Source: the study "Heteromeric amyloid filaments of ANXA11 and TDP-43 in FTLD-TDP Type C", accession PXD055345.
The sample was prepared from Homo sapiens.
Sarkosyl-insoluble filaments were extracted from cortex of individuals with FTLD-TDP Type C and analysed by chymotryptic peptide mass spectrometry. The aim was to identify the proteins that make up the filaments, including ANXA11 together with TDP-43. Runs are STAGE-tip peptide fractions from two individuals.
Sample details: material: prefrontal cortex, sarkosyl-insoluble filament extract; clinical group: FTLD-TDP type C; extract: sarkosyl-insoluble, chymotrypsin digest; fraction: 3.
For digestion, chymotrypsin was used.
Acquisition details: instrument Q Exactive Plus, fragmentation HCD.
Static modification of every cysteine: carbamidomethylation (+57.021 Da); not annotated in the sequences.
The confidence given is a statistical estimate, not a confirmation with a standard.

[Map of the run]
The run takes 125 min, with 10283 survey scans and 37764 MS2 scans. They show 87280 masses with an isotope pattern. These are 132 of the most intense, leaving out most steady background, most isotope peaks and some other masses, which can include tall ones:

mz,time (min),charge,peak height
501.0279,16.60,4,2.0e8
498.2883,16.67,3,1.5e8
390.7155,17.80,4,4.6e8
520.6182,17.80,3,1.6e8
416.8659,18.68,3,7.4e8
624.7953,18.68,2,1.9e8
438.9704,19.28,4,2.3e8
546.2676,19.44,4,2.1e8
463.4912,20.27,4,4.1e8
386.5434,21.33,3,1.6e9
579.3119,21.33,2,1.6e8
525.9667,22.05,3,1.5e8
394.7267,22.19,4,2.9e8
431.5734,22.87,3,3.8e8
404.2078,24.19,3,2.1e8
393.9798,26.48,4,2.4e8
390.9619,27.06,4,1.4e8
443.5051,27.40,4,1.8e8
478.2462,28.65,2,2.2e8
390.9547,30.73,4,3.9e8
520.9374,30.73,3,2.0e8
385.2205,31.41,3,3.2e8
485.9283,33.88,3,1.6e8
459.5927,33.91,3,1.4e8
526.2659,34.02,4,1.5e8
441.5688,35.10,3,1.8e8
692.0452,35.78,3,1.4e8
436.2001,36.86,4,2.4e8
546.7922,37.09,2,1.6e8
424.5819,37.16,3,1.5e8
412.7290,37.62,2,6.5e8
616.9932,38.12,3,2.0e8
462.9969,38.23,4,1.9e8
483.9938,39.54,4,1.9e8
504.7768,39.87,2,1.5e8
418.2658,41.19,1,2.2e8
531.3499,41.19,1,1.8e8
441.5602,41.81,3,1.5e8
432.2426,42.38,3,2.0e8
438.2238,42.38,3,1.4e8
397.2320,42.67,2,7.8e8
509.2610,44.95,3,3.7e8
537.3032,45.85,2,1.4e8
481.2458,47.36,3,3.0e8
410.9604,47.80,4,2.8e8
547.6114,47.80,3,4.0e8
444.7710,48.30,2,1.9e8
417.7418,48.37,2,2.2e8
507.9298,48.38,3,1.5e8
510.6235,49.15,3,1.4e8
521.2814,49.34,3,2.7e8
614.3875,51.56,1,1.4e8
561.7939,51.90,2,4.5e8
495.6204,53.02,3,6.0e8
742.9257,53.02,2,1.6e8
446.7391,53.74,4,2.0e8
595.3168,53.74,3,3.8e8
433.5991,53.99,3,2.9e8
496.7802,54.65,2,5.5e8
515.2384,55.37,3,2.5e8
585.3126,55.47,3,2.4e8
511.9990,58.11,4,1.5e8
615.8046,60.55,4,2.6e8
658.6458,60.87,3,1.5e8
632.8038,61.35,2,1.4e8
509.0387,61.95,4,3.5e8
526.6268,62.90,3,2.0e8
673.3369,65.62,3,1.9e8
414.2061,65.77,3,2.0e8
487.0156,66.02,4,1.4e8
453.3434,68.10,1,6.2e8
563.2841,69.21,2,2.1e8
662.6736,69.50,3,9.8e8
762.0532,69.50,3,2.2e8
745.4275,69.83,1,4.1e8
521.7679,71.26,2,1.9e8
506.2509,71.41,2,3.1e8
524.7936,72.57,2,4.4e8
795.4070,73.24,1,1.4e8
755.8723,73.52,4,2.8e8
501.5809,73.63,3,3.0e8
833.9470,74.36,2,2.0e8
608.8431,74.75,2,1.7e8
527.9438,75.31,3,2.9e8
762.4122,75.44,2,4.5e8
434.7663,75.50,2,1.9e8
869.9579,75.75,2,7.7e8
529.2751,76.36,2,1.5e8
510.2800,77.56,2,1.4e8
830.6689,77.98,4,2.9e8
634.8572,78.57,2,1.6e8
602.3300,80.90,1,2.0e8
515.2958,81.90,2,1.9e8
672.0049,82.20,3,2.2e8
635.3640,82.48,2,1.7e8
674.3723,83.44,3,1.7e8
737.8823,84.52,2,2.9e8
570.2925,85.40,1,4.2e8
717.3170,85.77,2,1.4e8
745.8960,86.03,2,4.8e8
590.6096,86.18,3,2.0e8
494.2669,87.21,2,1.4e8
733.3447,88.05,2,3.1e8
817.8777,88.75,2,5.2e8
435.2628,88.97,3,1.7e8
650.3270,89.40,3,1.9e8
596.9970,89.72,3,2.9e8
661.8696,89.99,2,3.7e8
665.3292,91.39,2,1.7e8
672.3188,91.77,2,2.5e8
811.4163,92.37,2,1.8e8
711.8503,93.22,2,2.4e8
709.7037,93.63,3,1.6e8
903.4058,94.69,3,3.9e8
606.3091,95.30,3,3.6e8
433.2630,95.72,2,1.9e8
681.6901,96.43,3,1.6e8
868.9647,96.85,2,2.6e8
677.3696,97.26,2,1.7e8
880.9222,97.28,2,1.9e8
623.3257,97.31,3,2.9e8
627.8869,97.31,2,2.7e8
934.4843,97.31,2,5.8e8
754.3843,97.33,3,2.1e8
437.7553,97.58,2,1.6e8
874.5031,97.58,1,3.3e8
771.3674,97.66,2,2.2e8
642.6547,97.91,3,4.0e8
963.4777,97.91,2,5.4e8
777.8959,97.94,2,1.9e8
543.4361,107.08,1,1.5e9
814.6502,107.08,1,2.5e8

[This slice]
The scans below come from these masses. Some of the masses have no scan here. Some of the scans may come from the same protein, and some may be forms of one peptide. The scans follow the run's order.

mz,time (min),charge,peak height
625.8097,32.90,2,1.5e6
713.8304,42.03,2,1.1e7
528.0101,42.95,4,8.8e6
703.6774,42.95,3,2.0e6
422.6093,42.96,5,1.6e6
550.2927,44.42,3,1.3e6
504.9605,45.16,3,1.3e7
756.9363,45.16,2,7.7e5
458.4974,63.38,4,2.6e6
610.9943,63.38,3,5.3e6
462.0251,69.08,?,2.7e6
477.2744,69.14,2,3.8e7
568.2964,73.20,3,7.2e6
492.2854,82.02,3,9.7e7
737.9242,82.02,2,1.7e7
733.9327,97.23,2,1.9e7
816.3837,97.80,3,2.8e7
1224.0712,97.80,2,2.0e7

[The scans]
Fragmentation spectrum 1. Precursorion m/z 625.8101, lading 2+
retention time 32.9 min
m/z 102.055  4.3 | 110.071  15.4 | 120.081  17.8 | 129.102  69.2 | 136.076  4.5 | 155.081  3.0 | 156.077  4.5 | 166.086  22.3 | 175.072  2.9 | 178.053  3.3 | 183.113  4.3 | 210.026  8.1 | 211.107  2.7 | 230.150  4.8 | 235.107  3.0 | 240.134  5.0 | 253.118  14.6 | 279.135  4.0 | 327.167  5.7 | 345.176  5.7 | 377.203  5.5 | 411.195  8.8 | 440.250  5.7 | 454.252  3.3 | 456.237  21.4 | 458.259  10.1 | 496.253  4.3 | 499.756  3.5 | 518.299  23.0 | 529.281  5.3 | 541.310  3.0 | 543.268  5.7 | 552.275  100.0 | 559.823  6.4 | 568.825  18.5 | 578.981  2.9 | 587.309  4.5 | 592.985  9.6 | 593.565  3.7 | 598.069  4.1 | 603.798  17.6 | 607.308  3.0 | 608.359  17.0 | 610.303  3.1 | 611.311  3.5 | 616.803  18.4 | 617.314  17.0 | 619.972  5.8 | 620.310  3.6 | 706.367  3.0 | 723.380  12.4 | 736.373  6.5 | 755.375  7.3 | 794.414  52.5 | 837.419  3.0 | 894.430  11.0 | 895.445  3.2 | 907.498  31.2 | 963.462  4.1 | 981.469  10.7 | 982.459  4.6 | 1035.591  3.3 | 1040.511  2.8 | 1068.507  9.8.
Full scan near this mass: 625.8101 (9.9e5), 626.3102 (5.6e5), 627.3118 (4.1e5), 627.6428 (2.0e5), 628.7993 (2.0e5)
Best candidate: [Gln->pyro-Glu]-QVERTRTGSSF (95%)
Source protein: Acyl-coenzyme A thioesterase 8 (ACOT8, O14734)
Interpreted peaks: [(102.055, "immonium E"), (120.081, "immonium F"), (166.086, "y1"), (183.113, "a2"), (211.107, "b2"), (235.107, "y2-18"), (253.118, "y2"), (377.203, "b6^2+"), (456.237, "b8^2+"), (496.253, "b4"), (499.756, "b9^2+"), (543.268, "b10^2+"), (616.803, "prec-18^2+"), (736.373, "b6-17"), (755.375, "y7"), (837.419, "b7-17"), (894.430, "b8-17"), (981.469, "b9-17"), (1040.511, "y9"), (1068.507, "b10-17")]

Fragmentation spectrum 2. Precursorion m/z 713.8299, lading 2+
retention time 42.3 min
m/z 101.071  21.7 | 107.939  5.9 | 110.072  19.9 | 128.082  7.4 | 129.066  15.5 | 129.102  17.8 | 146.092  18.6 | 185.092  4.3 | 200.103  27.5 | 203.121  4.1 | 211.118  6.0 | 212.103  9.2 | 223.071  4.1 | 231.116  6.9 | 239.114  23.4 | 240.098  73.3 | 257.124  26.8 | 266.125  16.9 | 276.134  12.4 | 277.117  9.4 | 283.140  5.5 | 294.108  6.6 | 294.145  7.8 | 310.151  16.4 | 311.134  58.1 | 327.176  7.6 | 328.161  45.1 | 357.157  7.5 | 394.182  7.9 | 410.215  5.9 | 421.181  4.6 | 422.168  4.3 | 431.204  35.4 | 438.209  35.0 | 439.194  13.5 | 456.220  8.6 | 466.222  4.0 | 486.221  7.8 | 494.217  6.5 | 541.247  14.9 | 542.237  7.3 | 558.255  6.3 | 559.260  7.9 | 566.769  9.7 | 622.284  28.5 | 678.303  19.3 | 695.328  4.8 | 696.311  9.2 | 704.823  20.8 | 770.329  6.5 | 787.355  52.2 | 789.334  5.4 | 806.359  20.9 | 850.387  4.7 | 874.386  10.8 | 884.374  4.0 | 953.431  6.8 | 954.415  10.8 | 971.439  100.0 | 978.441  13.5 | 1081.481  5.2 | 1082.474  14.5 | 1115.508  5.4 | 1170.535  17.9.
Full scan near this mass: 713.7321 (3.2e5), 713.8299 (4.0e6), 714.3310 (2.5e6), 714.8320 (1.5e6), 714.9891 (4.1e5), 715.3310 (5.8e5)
Best candidate: QQAQPSPMQHQF (99%)
Source protein: Acyl-coenzyme A thioesterase 8 (ACOT8, O14734)
Interpreted peaks: [(101.071, "a1"), (110.072, "immonium H"), (185.092, "int(PS)"), (200.103, "int(QA)"), (239.114, "b2-18"), (240.098, "b2-17"), (257.124, "b2"), (266.125, "int(QH)"), (276.134, "y2-18"), (277.117, "y2-17"), (294.145, "y2"), (310.151, "b3-18"), (311.134, "b3-17"), (328.161, "b3"), (357.157, "int(PMQ)"), (394.182, "y6^2+"), (431.204, "y3"), (438.209, "b4-18"), (439.194, "b4-17"), (456.220, "b4"), (486.221, "y8^2+"), (494.217, "int(PMQH)"), (541.247, "y9-18^2+"), (542.237, "y4-17"), (558.255, "b10-18^2+"), (559.260, "y4"), (678.303, "int(PSPMQH)"), (704.823, "prec-18^2+"), (770.329, "y6-17"), (787.355, "y6"), (850.387, "b8-18"), (874.386, "y7"), (953.431, "y8-18"), (954.415, "y8-17"), (971.439, "y8"), (978.441, "b9-18"), (1081.481, "y9-18"), (1082.474, "y9-17"), (1115.508, "b10-18"), (1170.535, "y10")]

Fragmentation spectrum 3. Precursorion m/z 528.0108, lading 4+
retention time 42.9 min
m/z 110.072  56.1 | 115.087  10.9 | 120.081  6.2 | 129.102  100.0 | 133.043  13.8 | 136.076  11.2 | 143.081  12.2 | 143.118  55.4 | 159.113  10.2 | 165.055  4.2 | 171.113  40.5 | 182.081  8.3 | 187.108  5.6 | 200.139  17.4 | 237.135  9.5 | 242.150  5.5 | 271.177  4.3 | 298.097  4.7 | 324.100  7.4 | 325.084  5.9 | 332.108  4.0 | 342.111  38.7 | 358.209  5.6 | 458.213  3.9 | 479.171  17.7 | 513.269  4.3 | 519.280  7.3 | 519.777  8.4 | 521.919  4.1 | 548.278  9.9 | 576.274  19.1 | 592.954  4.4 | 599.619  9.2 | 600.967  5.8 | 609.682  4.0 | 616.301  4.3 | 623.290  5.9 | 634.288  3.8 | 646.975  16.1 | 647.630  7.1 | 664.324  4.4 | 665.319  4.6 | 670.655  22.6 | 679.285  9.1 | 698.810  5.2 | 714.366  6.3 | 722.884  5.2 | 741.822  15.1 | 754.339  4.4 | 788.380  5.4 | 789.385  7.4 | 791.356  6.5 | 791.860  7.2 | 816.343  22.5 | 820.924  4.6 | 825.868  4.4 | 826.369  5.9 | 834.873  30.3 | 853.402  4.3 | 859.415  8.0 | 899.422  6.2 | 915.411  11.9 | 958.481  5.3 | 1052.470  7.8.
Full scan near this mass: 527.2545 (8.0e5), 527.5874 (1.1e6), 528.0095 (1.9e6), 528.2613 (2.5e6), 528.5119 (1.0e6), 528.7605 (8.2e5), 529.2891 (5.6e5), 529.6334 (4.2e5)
Best candidate: VAAAKSVSEDVHVHSLHCY (99%)
Source protein: Acyl-coenzyme A thioesterase 8 (ACOT8, O14734)
Interpreted peaks: [(110.072, "immonium H"), (115.087, "int(AA-28)"), (133.043, "immonium C(cam)"), (136.076, "immonium Y"), (143.081, "int(AA)"), (143.118, "a2"), (159.113, "int(SV-28)"), (171.113, "b2"), (182.081, "y1"), (187.108, "int(SV)"), (200.139, "int(AK)"), (237.135, "int(VH)"), (242.150, "b3"), (271.177, "int(AAK)"), (298.097, "int(HC)"), (324.100, "y2-18"), (332.108, "int(SED)"), (342.111, "y2"), (358.209, "int(AAKS)"), (458.213, "y7^2+"), (479.171, "y3"), (576.274, "y9^2+"), (599.619, "y15^3+"), (623.290, "y16^3+"), (646.975, "y17^3+"), (670.655, "y18^3+"), (679.285, "y5"), (741.822, "y12^2+"), (791.356, "y13^2+"), (791.860, "y13^2+ isotope"), (816.343, "y6"), (825.868, "y14-18^2+"), (826.369, "y14-18^2+ isotope"), (834.873, "y14^2+"), (915.411, "y7"), (958.481, "b10"), (1052.470, "y8")]

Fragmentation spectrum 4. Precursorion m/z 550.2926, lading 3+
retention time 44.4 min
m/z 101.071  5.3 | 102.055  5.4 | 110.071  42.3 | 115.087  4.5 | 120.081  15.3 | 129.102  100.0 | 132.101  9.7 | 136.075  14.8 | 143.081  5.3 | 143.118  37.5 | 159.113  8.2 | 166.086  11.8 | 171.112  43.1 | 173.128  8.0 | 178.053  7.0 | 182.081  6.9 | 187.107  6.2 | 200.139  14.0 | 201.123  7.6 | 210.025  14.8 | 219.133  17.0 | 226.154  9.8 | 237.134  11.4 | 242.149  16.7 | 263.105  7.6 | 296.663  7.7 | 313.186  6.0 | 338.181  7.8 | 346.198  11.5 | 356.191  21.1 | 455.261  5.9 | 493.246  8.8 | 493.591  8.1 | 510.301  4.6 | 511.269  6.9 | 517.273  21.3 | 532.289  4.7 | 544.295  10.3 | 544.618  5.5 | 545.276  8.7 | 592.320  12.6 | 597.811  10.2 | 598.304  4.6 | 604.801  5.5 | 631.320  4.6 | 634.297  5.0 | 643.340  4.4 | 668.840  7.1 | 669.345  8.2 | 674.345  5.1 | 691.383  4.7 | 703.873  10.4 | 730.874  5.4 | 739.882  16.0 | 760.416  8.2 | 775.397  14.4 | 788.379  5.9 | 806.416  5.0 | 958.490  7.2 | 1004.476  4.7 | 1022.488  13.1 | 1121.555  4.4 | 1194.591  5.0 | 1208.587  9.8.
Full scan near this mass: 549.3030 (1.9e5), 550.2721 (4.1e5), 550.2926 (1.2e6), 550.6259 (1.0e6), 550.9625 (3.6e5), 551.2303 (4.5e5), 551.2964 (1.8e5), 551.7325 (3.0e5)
Relative to scan 3, the neutral mass is about 460.16 Da lighter. The peaks in common include scan 3's b2, b3 and b10. Shifted by that mass, divided by the ion's charge: scan 3's y5 to 219.133 (y2 here), y6 to 356.191 (y3 here), y7 to 455.261 (y4 here), y8 to 592.320 (y5 here), y9^2+ to 346.198 (y6^2+ here).
Best candidate: VAAAKSVSEDVHVHSL (99%)
Source protein: Acyl-coenzyme A thioesterase 8 (ACOT8, O14734)
Interpreted peaks: [(102.055, "immonium E"), (110.071, "immonium H"), (115.087, "int(AA-28)"), (132.101, "y1"), (143.081, "int(AA)"), (143.118, "a2"), (159.113, "int(SV-28)"), (171.112, "b2"), (187.107, "int(SV)"), (200.139, "int(AK)"), (201.123, "y2-18"), (219.133, "y2"), (237.134, "int(VH)"), (242.149, "b3"), (296.663, "y5^2+"), (313.186, "b4"), (338.181, "y3-18"), (346.198, "y6^2+"), (356.191, "y3"), (455.261, "y4"), (493.591, "y14^3+"), (510.301, "b6-18"), (544.618, "prec-17^3+"), (592.320, "y5"), (597.811, "b12^2+"), (604.801, "y11^2+"), (668.840, "y12^2+"), (669.345, "y12^2+ isotope"), (691.383, "y6"), (730.874, "y14-18^2+"), (739.882, "y14^2+"), (775.397, "y15^2+"), (806.416, "y7"), (958.490, "b10"), (1004.476, "y9-18"), (1022.488, "y9"), (1121.555, "y10"), (1208.587, "y11")]

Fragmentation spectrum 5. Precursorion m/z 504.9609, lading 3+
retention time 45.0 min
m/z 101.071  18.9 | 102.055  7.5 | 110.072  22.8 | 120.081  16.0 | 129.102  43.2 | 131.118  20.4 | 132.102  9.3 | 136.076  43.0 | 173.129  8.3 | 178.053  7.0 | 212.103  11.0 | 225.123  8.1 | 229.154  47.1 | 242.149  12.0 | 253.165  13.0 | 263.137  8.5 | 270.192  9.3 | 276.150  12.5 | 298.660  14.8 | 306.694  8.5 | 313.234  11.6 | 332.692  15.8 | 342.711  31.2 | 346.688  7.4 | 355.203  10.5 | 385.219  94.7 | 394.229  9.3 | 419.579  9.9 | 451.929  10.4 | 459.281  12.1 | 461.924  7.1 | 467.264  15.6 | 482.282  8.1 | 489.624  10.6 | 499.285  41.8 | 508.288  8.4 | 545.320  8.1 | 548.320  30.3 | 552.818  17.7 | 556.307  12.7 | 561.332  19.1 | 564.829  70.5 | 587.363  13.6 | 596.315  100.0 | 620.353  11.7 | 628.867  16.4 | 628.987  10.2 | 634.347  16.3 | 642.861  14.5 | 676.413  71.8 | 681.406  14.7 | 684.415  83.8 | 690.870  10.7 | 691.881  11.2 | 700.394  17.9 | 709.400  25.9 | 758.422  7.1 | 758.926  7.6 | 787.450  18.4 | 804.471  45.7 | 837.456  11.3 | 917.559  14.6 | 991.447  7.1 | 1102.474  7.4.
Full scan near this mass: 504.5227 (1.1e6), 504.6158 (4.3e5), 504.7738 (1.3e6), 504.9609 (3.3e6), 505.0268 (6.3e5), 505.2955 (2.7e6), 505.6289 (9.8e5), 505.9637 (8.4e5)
Best candidate: LRDPNLQKRYPL (99%)
Source protein: Acyl-coenzyme A thioesterase 8 (ACOT8, O14734)
Interpreted peaks: [(101.071, "immonium Q"), (132.102, "y1"), (136.076, "immonium Y"), (212.103, "int(PN)"), (229.154, "y2"), (242.149, "int(LQ)"), (253.165, "b2-17"), (270.192, "b2"), (298.660, "b5^2+"), (346.688, "b6-17^2+"), (355.203, "b6^2+"), (385.219, "b3"), (394.229, "y6-17^2+"), (459.281, "y7^2+"), (467.264, "y11^3+"), (499.285, "prec-17^3+"), (545.320, "int(KRYP)"), (548.320, "y4"), (552.818, "b9-17^2+"), (561.332, "b9^2+"), (564.829, "y9^2+"), (596.315, "b5"), (634.347, "b10-17^2+"), (642.861, "b10^2+"), (676.413, "y5"), (681.406, "a6"), (691.881, "y11-17^2+"), (700.394, "y11^2+"), (709.400, "b6"), (787.450, "y6-17"), (804.471, "y6"), (837.456, "b7"), (917.559, "y7")]

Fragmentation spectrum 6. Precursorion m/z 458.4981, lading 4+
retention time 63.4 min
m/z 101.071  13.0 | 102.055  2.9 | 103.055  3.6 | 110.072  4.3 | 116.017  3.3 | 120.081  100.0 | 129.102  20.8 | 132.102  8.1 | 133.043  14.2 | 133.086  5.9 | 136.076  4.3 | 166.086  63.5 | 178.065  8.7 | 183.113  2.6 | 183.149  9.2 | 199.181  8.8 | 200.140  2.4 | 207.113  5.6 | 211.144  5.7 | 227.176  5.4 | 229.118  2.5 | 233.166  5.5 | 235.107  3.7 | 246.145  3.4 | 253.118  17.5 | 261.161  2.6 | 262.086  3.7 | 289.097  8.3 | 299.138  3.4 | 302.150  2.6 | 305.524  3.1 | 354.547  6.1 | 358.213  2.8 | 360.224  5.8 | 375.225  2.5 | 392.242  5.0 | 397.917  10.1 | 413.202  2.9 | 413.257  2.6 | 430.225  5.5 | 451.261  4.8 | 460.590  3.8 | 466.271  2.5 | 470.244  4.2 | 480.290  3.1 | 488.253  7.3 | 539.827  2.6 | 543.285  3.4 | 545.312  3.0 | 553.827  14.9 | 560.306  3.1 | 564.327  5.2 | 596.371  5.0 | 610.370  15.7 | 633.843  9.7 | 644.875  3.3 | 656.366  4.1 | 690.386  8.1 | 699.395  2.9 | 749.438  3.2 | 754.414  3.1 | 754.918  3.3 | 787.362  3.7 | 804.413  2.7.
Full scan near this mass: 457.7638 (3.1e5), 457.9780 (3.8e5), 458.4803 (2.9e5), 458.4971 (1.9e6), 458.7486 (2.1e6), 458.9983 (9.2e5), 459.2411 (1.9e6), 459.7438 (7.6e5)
Best candidate: KAVQHGKPIFICQASF (99%)
Source protein: Acyl-coenzyme A thioesterase 8 (ACOT8, O14734)
Interpreted peaks: [(101.071, "immonium Q"), (110.072, "immonium H"), (120.081, "immonium F"), (133.043, "immonium C(cam)"), (166.086, "y1"), (183.113, "b2-17"), (183.149, "int(PI-28)"), (200.140, "b2"), (211.144, "int(PI)"), (233.166, "int(IF-28)"), (235.107, "y2-18"), (253.118, "y2"), (261.161, "int(IF)"), (289.097, "int(CQ)"), (358.213, "int(PIF)"), (375.225, "b7^2+"), (460.590, "b12^3+"), (480.290, "b9^2+"), (545.312, "b10-17^2+"), (553.827, "b10^2+"), (564.327, "b5"), (610.370, "b11^2+"), (690.386, "b12^2+"), (749.438, "b7"), (754.414, "b13^2+"), (754.918, "b13^2+ isotope")]

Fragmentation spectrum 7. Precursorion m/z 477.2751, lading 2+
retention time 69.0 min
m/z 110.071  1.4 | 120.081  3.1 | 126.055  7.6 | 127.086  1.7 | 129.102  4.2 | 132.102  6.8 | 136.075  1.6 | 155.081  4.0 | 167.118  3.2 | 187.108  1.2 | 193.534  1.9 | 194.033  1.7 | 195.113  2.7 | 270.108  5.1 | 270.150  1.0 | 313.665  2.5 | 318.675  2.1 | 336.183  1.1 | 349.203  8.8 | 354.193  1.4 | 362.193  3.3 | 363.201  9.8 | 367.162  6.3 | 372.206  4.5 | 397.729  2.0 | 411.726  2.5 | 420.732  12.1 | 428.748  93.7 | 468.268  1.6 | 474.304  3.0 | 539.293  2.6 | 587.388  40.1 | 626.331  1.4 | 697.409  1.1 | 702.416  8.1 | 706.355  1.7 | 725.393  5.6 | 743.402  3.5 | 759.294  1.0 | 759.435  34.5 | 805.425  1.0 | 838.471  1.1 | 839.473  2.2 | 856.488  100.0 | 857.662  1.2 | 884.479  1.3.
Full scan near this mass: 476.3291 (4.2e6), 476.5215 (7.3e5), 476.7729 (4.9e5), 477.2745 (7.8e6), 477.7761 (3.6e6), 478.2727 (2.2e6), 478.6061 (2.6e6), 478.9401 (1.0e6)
Best candidate: PPGDLRSVL (99%)
Source protein: Acyl-coenzyme A thioesterase 8 (ACOT8, O14734)
Interpreted peaks: [(127.086, "int(PG-28)"), (132.102, "y1"), (155.081, "int(PG)"), (167.118, "a2"), (187.108, "int(SV)"), (195.113, "b2"), (270.108, "int(PGD)"), (318.675, "b6^2+"), (362.193, "b7^2+"), (367.162, "b4"), (411.726, "b8^2+"), (428.748, "y8^2+"), (468.268, "prec-18^2+"), (474.304, "y4"), (539.293, "int(PGDLR)"), (587.388, "y5"), (702.416, "y6"), (706.355, "b7-17"), (759.435, "y7"), (805.425, "b8-17"), (838.471, "y8-18"), (856.488, "y8")]

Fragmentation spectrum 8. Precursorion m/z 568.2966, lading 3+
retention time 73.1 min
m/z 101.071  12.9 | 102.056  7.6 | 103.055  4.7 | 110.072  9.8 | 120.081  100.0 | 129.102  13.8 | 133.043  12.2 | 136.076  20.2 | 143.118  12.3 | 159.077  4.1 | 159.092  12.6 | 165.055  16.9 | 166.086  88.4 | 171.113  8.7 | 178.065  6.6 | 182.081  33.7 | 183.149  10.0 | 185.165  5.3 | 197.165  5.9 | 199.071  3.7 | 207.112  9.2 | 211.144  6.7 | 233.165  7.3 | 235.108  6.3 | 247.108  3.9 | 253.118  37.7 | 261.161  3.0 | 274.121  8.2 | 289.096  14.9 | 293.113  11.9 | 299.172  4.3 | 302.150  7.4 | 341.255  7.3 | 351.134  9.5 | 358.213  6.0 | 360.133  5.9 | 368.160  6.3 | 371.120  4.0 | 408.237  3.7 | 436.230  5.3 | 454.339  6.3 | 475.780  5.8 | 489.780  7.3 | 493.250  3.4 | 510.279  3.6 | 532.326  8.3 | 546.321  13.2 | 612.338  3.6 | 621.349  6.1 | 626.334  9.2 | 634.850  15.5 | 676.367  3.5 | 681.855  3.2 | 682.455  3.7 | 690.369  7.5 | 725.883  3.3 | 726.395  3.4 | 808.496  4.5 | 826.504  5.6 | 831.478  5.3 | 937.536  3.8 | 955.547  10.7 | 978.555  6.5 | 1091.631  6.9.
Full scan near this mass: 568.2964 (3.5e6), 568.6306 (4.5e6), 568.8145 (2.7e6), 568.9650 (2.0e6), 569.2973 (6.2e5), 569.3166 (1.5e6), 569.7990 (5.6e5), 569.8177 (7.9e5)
Relative to scan 6, the neutral mass is about 128.10 Da lighter. The peaks in common include scan 6's y1 and y2. Shifted by that mass, divided by the ion's charge: scan 6's b5 to 436.230 (b4 here), b7 to 621.349 (b6 here), b10^2+ to 489.780 (b9^2+ here), b11^2+ to 546.321 (b10^2+ here), b12^2+ to 626.334 (b11^2+ here).
Best candidate: AVQHGKPIFICQASF (99%)
Source protein: Acyl-coenzyme A thioesterase 8 (ACOT8, O14734)
Interpreted peaks: [(101.071, "immonium Q"), (110.072, "immonium H"), (120.081, "immonium F"), (133.043, "immonium C(cam)"), (143.118, "a2"), (159.077, "int(AS)"), (166.086, "y1"), (171.113, "b2"), (183.149, "int(PI-28)"), (211.144, "int(PI)"), (233.165, "int(IF-28)"), (235.108, "y2-18"), (253.118, "y2"), (261.161, "int(IF)"), (274.121, "int(IC)"), (289.096, "int(CQ)"), (299.172, "b3"), (358.213, "int(PIF)"), (360.133, "int(CQA)"), (408.237, "a4"), (436.230, "b4"), (489.780, "b9^2+"), (493.250, "b5"), (546.321, "b10^2+"), (621.349, "b6"), (626.334, "b11^2+"), (681.855, "b12-17^2+"), (690.369, "b12^2+"), (725.883, "b13^2+"), (831.478, "b8"), (978.555, "b9"), (1091.631, "b10")]

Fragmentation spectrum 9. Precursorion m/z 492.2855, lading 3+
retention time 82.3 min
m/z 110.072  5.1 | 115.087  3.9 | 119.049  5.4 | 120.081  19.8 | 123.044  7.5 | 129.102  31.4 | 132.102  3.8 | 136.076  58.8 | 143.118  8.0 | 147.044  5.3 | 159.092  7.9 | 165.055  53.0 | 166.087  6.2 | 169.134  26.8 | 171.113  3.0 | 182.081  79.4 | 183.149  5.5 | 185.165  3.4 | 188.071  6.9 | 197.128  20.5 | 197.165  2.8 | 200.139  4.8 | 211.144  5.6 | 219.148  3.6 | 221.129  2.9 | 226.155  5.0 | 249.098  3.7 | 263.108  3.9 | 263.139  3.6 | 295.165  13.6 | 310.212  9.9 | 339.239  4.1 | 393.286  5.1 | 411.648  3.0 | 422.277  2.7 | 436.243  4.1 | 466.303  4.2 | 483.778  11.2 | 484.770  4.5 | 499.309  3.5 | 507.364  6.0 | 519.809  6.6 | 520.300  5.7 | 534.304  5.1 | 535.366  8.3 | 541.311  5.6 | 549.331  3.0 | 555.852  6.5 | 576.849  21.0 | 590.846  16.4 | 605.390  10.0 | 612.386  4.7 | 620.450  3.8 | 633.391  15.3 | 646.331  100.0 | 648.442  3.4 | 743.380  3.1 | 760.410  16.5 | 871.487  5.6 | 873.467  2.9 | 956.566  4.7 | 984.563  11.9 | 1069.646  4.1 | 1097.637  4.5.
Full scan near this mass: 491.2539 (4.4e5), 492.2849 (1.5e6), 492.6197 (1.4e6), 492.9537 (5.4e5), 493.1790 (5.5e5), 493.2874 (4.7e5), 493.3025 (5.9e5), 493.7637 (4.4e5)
Best candidate: FVRAGDPKLPVLY (99%)
Source protein: Acyl-coenzyme A thioesterase 8 (ACOT8, O14734)
Interpreted peaks: [(120.081, "immonium F"), (136.076, "immonium Y"), (169.134, "int(PV-28)"), (182.081, "y1"), (183.149, "int(LP-28)"), (197.128, "int(PV)"), (211.144, "int(LP)"), (219.148, "a2"), (226.155, "int(PK)"), (295.165, "y2"), (310.212, "int(LPV)"), (339.239, "int(PKL)"), (436.243, "b8^2+"), (483.778, "b9-18^2+"), (541.311, "b10^2+"), (590.846, "b11^2+"), (646.331, "b6"), (648.442, "int(PKLPVL)"), (743.380, "b7"), (871.487, "b8"), (956.566, "a9"), (984.563, "b9")]

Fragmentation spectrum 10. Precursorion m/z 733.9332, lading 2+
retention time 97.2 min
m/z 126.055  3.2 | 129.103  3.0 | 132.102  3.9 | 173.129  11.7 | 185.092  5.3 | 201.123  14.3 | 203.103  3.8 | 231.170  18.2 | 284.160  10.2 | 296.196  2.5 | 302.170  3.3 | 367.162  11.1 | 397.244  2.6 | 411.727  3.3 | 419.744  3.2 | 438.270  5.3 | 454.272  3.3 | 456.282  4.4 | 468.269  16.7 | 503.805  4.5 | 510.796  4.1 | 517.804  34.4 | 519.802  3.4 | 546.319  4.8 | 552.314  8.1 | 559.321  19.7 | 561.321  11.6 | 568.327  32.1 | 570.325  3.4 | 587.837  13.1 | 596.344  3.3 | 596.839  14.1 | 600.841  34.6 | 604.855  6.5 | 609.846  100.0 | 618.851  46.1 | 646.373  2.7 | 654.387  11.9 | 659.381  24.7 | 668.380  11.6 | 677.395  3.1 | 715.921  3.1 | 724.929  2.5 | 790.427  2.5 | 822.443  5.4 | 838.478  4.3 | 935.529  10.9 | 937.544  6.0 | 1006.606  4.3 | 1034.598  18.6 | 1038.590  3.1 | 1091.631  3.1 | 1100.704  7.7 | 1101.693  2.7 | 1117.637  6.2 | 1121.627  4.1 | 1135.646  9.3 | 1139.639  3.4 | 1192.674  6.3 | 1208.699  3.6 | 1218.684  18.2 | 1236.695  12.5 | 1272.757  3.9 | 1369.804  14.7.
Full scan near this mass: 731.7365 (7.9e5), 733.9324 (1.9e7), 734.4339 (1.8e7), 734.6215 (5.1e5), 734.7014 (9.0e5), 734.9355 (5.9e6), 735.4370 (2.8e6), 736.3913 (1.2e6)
Against scan 7, this peptide measures about 513.32 Da heavier. Recurring here: that scan's b4, b8^2+ and y1. Moved by the same mass, divided by the ion's charge: that scan's b7^2+ to 618.851 (b12^2+ here), y5 to 1100.704 (y10 here), y7 to 1272.757 (y12 here), y8 to 1369.804 (y13 here).
Best candidate: PPGDLRSVLVTTVL (99%)
Source protein: Acyl-coenzyme A thioesterase 8 (ACOT8, O14734)
Interpreted peaks: [(132.102, "y1"), (173.129, "int(VT-28)"), (185.092, "int(TT-18)"), (201.123, "int(VT)"), (203.103, "int(TT)"), (231.170, "y2"), (284.160, "int(VTT-18)"), (302.170, "int(VTT)"), (367.162, "b4"), (411.727, "b8^2+"), (468.269, "b9^2+"), (517.804, "b10^2+"), (559.321, "b11-18^2+"), (568.327, "b11^2+"), (609.846, "b12-18^2+"), (618.851, "b12^2+"), (659.381, "b13-18^2+"), (668.380, "b13^2+"), (724.929, "prec-18^2+"), (822.443, "b8"), (935.529, "b9"), (1006.606, "a10"), (1034.598, "b10"), (1100.704, "y10"), (1117.637, "b11-18"), (1135.646, "b11"), (1208.699, "a12"), (1218.684, "b12-18"), (1236.695, "b12"), (1272.757, "y12"), (1369.804, "y13")]

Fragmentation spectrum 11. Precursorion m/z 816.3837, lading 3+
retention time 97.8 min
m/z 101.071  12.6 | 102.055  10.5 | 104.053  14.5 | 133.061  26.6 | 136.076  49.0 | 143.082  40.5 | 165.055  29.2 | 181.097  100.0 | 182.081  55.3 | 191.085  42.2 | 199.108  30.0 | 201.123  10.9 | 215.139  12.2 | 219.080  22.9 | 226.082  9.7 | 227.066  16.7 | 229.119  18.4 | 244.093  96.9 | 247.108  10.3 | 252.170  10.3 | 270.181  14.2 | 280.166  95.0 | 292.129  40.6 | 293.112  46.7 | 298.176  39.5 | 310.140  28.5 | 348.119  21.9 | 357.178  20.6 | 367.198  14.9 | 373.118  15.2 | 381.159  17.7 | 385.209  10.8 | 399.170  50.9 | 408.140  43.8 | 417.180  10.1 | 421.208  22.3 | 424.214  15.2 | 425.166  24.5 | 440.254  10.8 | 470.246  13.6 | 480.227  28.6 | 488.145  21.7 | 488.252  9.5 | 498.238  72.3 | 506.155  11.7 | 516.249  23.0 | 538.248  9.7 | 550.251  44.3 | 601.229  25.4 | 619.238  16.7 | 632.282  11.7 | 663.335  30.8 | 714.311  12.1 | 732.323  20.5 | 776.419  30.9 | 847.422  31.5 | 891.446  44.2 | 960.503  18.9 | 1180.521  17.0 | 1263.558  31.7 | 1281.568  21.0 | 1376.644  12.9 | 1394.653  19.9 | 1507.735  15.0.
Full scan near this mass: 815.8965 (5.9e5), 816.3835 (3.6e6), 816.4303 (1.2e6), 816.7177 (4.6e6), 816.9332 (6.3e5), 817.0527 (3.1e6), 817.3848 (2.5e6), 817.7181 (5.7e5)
Best candidate: SMPTVPPPEELLDCETLIDQY (90%)
Source protein: Acyl-coenzyme A thioesterase 8 (ACOT8, O14734)
Interpreted peaks: [(101.071, "immonium Q"), (102.055, "immonium E"), (104.053, "immonium M"), (136.076, "immonium Y"), (182.081, "y1"), (191.085, "a2"), (219.080, "b2"), (280.166, "int(PTV-18)"), (292.129, "y2-18"), (293.112, "y2-17"), (298.176, "int(PTV)"), (310.140, "y2"), (357.178, "int(IDQ)"), (399.170, "b4-18"), (408.140, "y3-17"), (417.180, "b4"), (421.208, "int(PPPE)"), (425.166, "y3"), (488.252, "a5"), (498.238, "b5-18"), (506.155, "int(DCET)"), (516.249, "b5"), (538.248, "y4"), (550.251, "int(PPPEE)"), (663.335, "int(PPPEEL)")]

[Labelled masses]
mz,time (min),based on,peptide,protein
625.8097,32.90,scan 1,[Gln->pyro-Glu]-QVERTRTGSSF,ACOT8
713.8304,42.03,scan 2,QQAQPSPMQHQF,ACOT8
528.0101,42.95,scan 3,VAAAKSVSEDVHVHSLHCY,ACOT8
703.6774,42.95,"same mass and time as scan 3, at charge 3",VAAAKSVSEDVHVHSLHCY,ACOT8
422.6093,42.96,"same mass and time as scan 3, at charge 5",VAAAKSVSEDVHVHSLHCY,ACOT8
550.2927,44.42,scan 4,VAAAKSVSEDVHVHSL,ACOT8
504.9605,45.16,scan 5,LRDPNLQKRYPL,ACOT8
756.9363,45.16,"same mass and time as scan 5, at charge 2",LRDPNLQKRYPL,ACOT8
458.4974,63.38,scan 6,KAVQHGKPIFICQASF,ACOT8
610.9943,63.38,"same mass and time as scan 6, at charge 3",KAVQHGKPIFICQASF,ACOT8
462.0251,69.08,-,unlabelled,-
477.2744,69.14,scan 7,PPGDLRSVL,ACOT8
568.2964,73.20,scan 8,AVQHGKPIFICQASF,ACOT8
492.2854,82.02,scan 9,FVRAGDPKLPVLY,ACOT8
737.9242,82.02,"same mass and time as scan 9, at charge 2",FVRAGDPKLPVLY,ACOT8
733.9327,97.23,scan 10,PPGDLRSVLVTTVL,ACOT8
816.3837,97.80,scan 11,SMPTVPPPEELLDCETLIDQY,ACOT8
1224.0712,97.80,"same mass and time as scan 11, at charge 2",SMPTVPPPEELLDCETLIDQY,ACOT8

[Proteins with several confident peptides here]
- Scans 1, 2, 3, 4, 5, 6, 7, 8, 9, 10 and 11: 11 peptides of Acyl-coenzyme A thioesterase 8 (ACOT8, O14734). These scans cover residues 19-32, 65-107 and 113-173 of its 319 residues.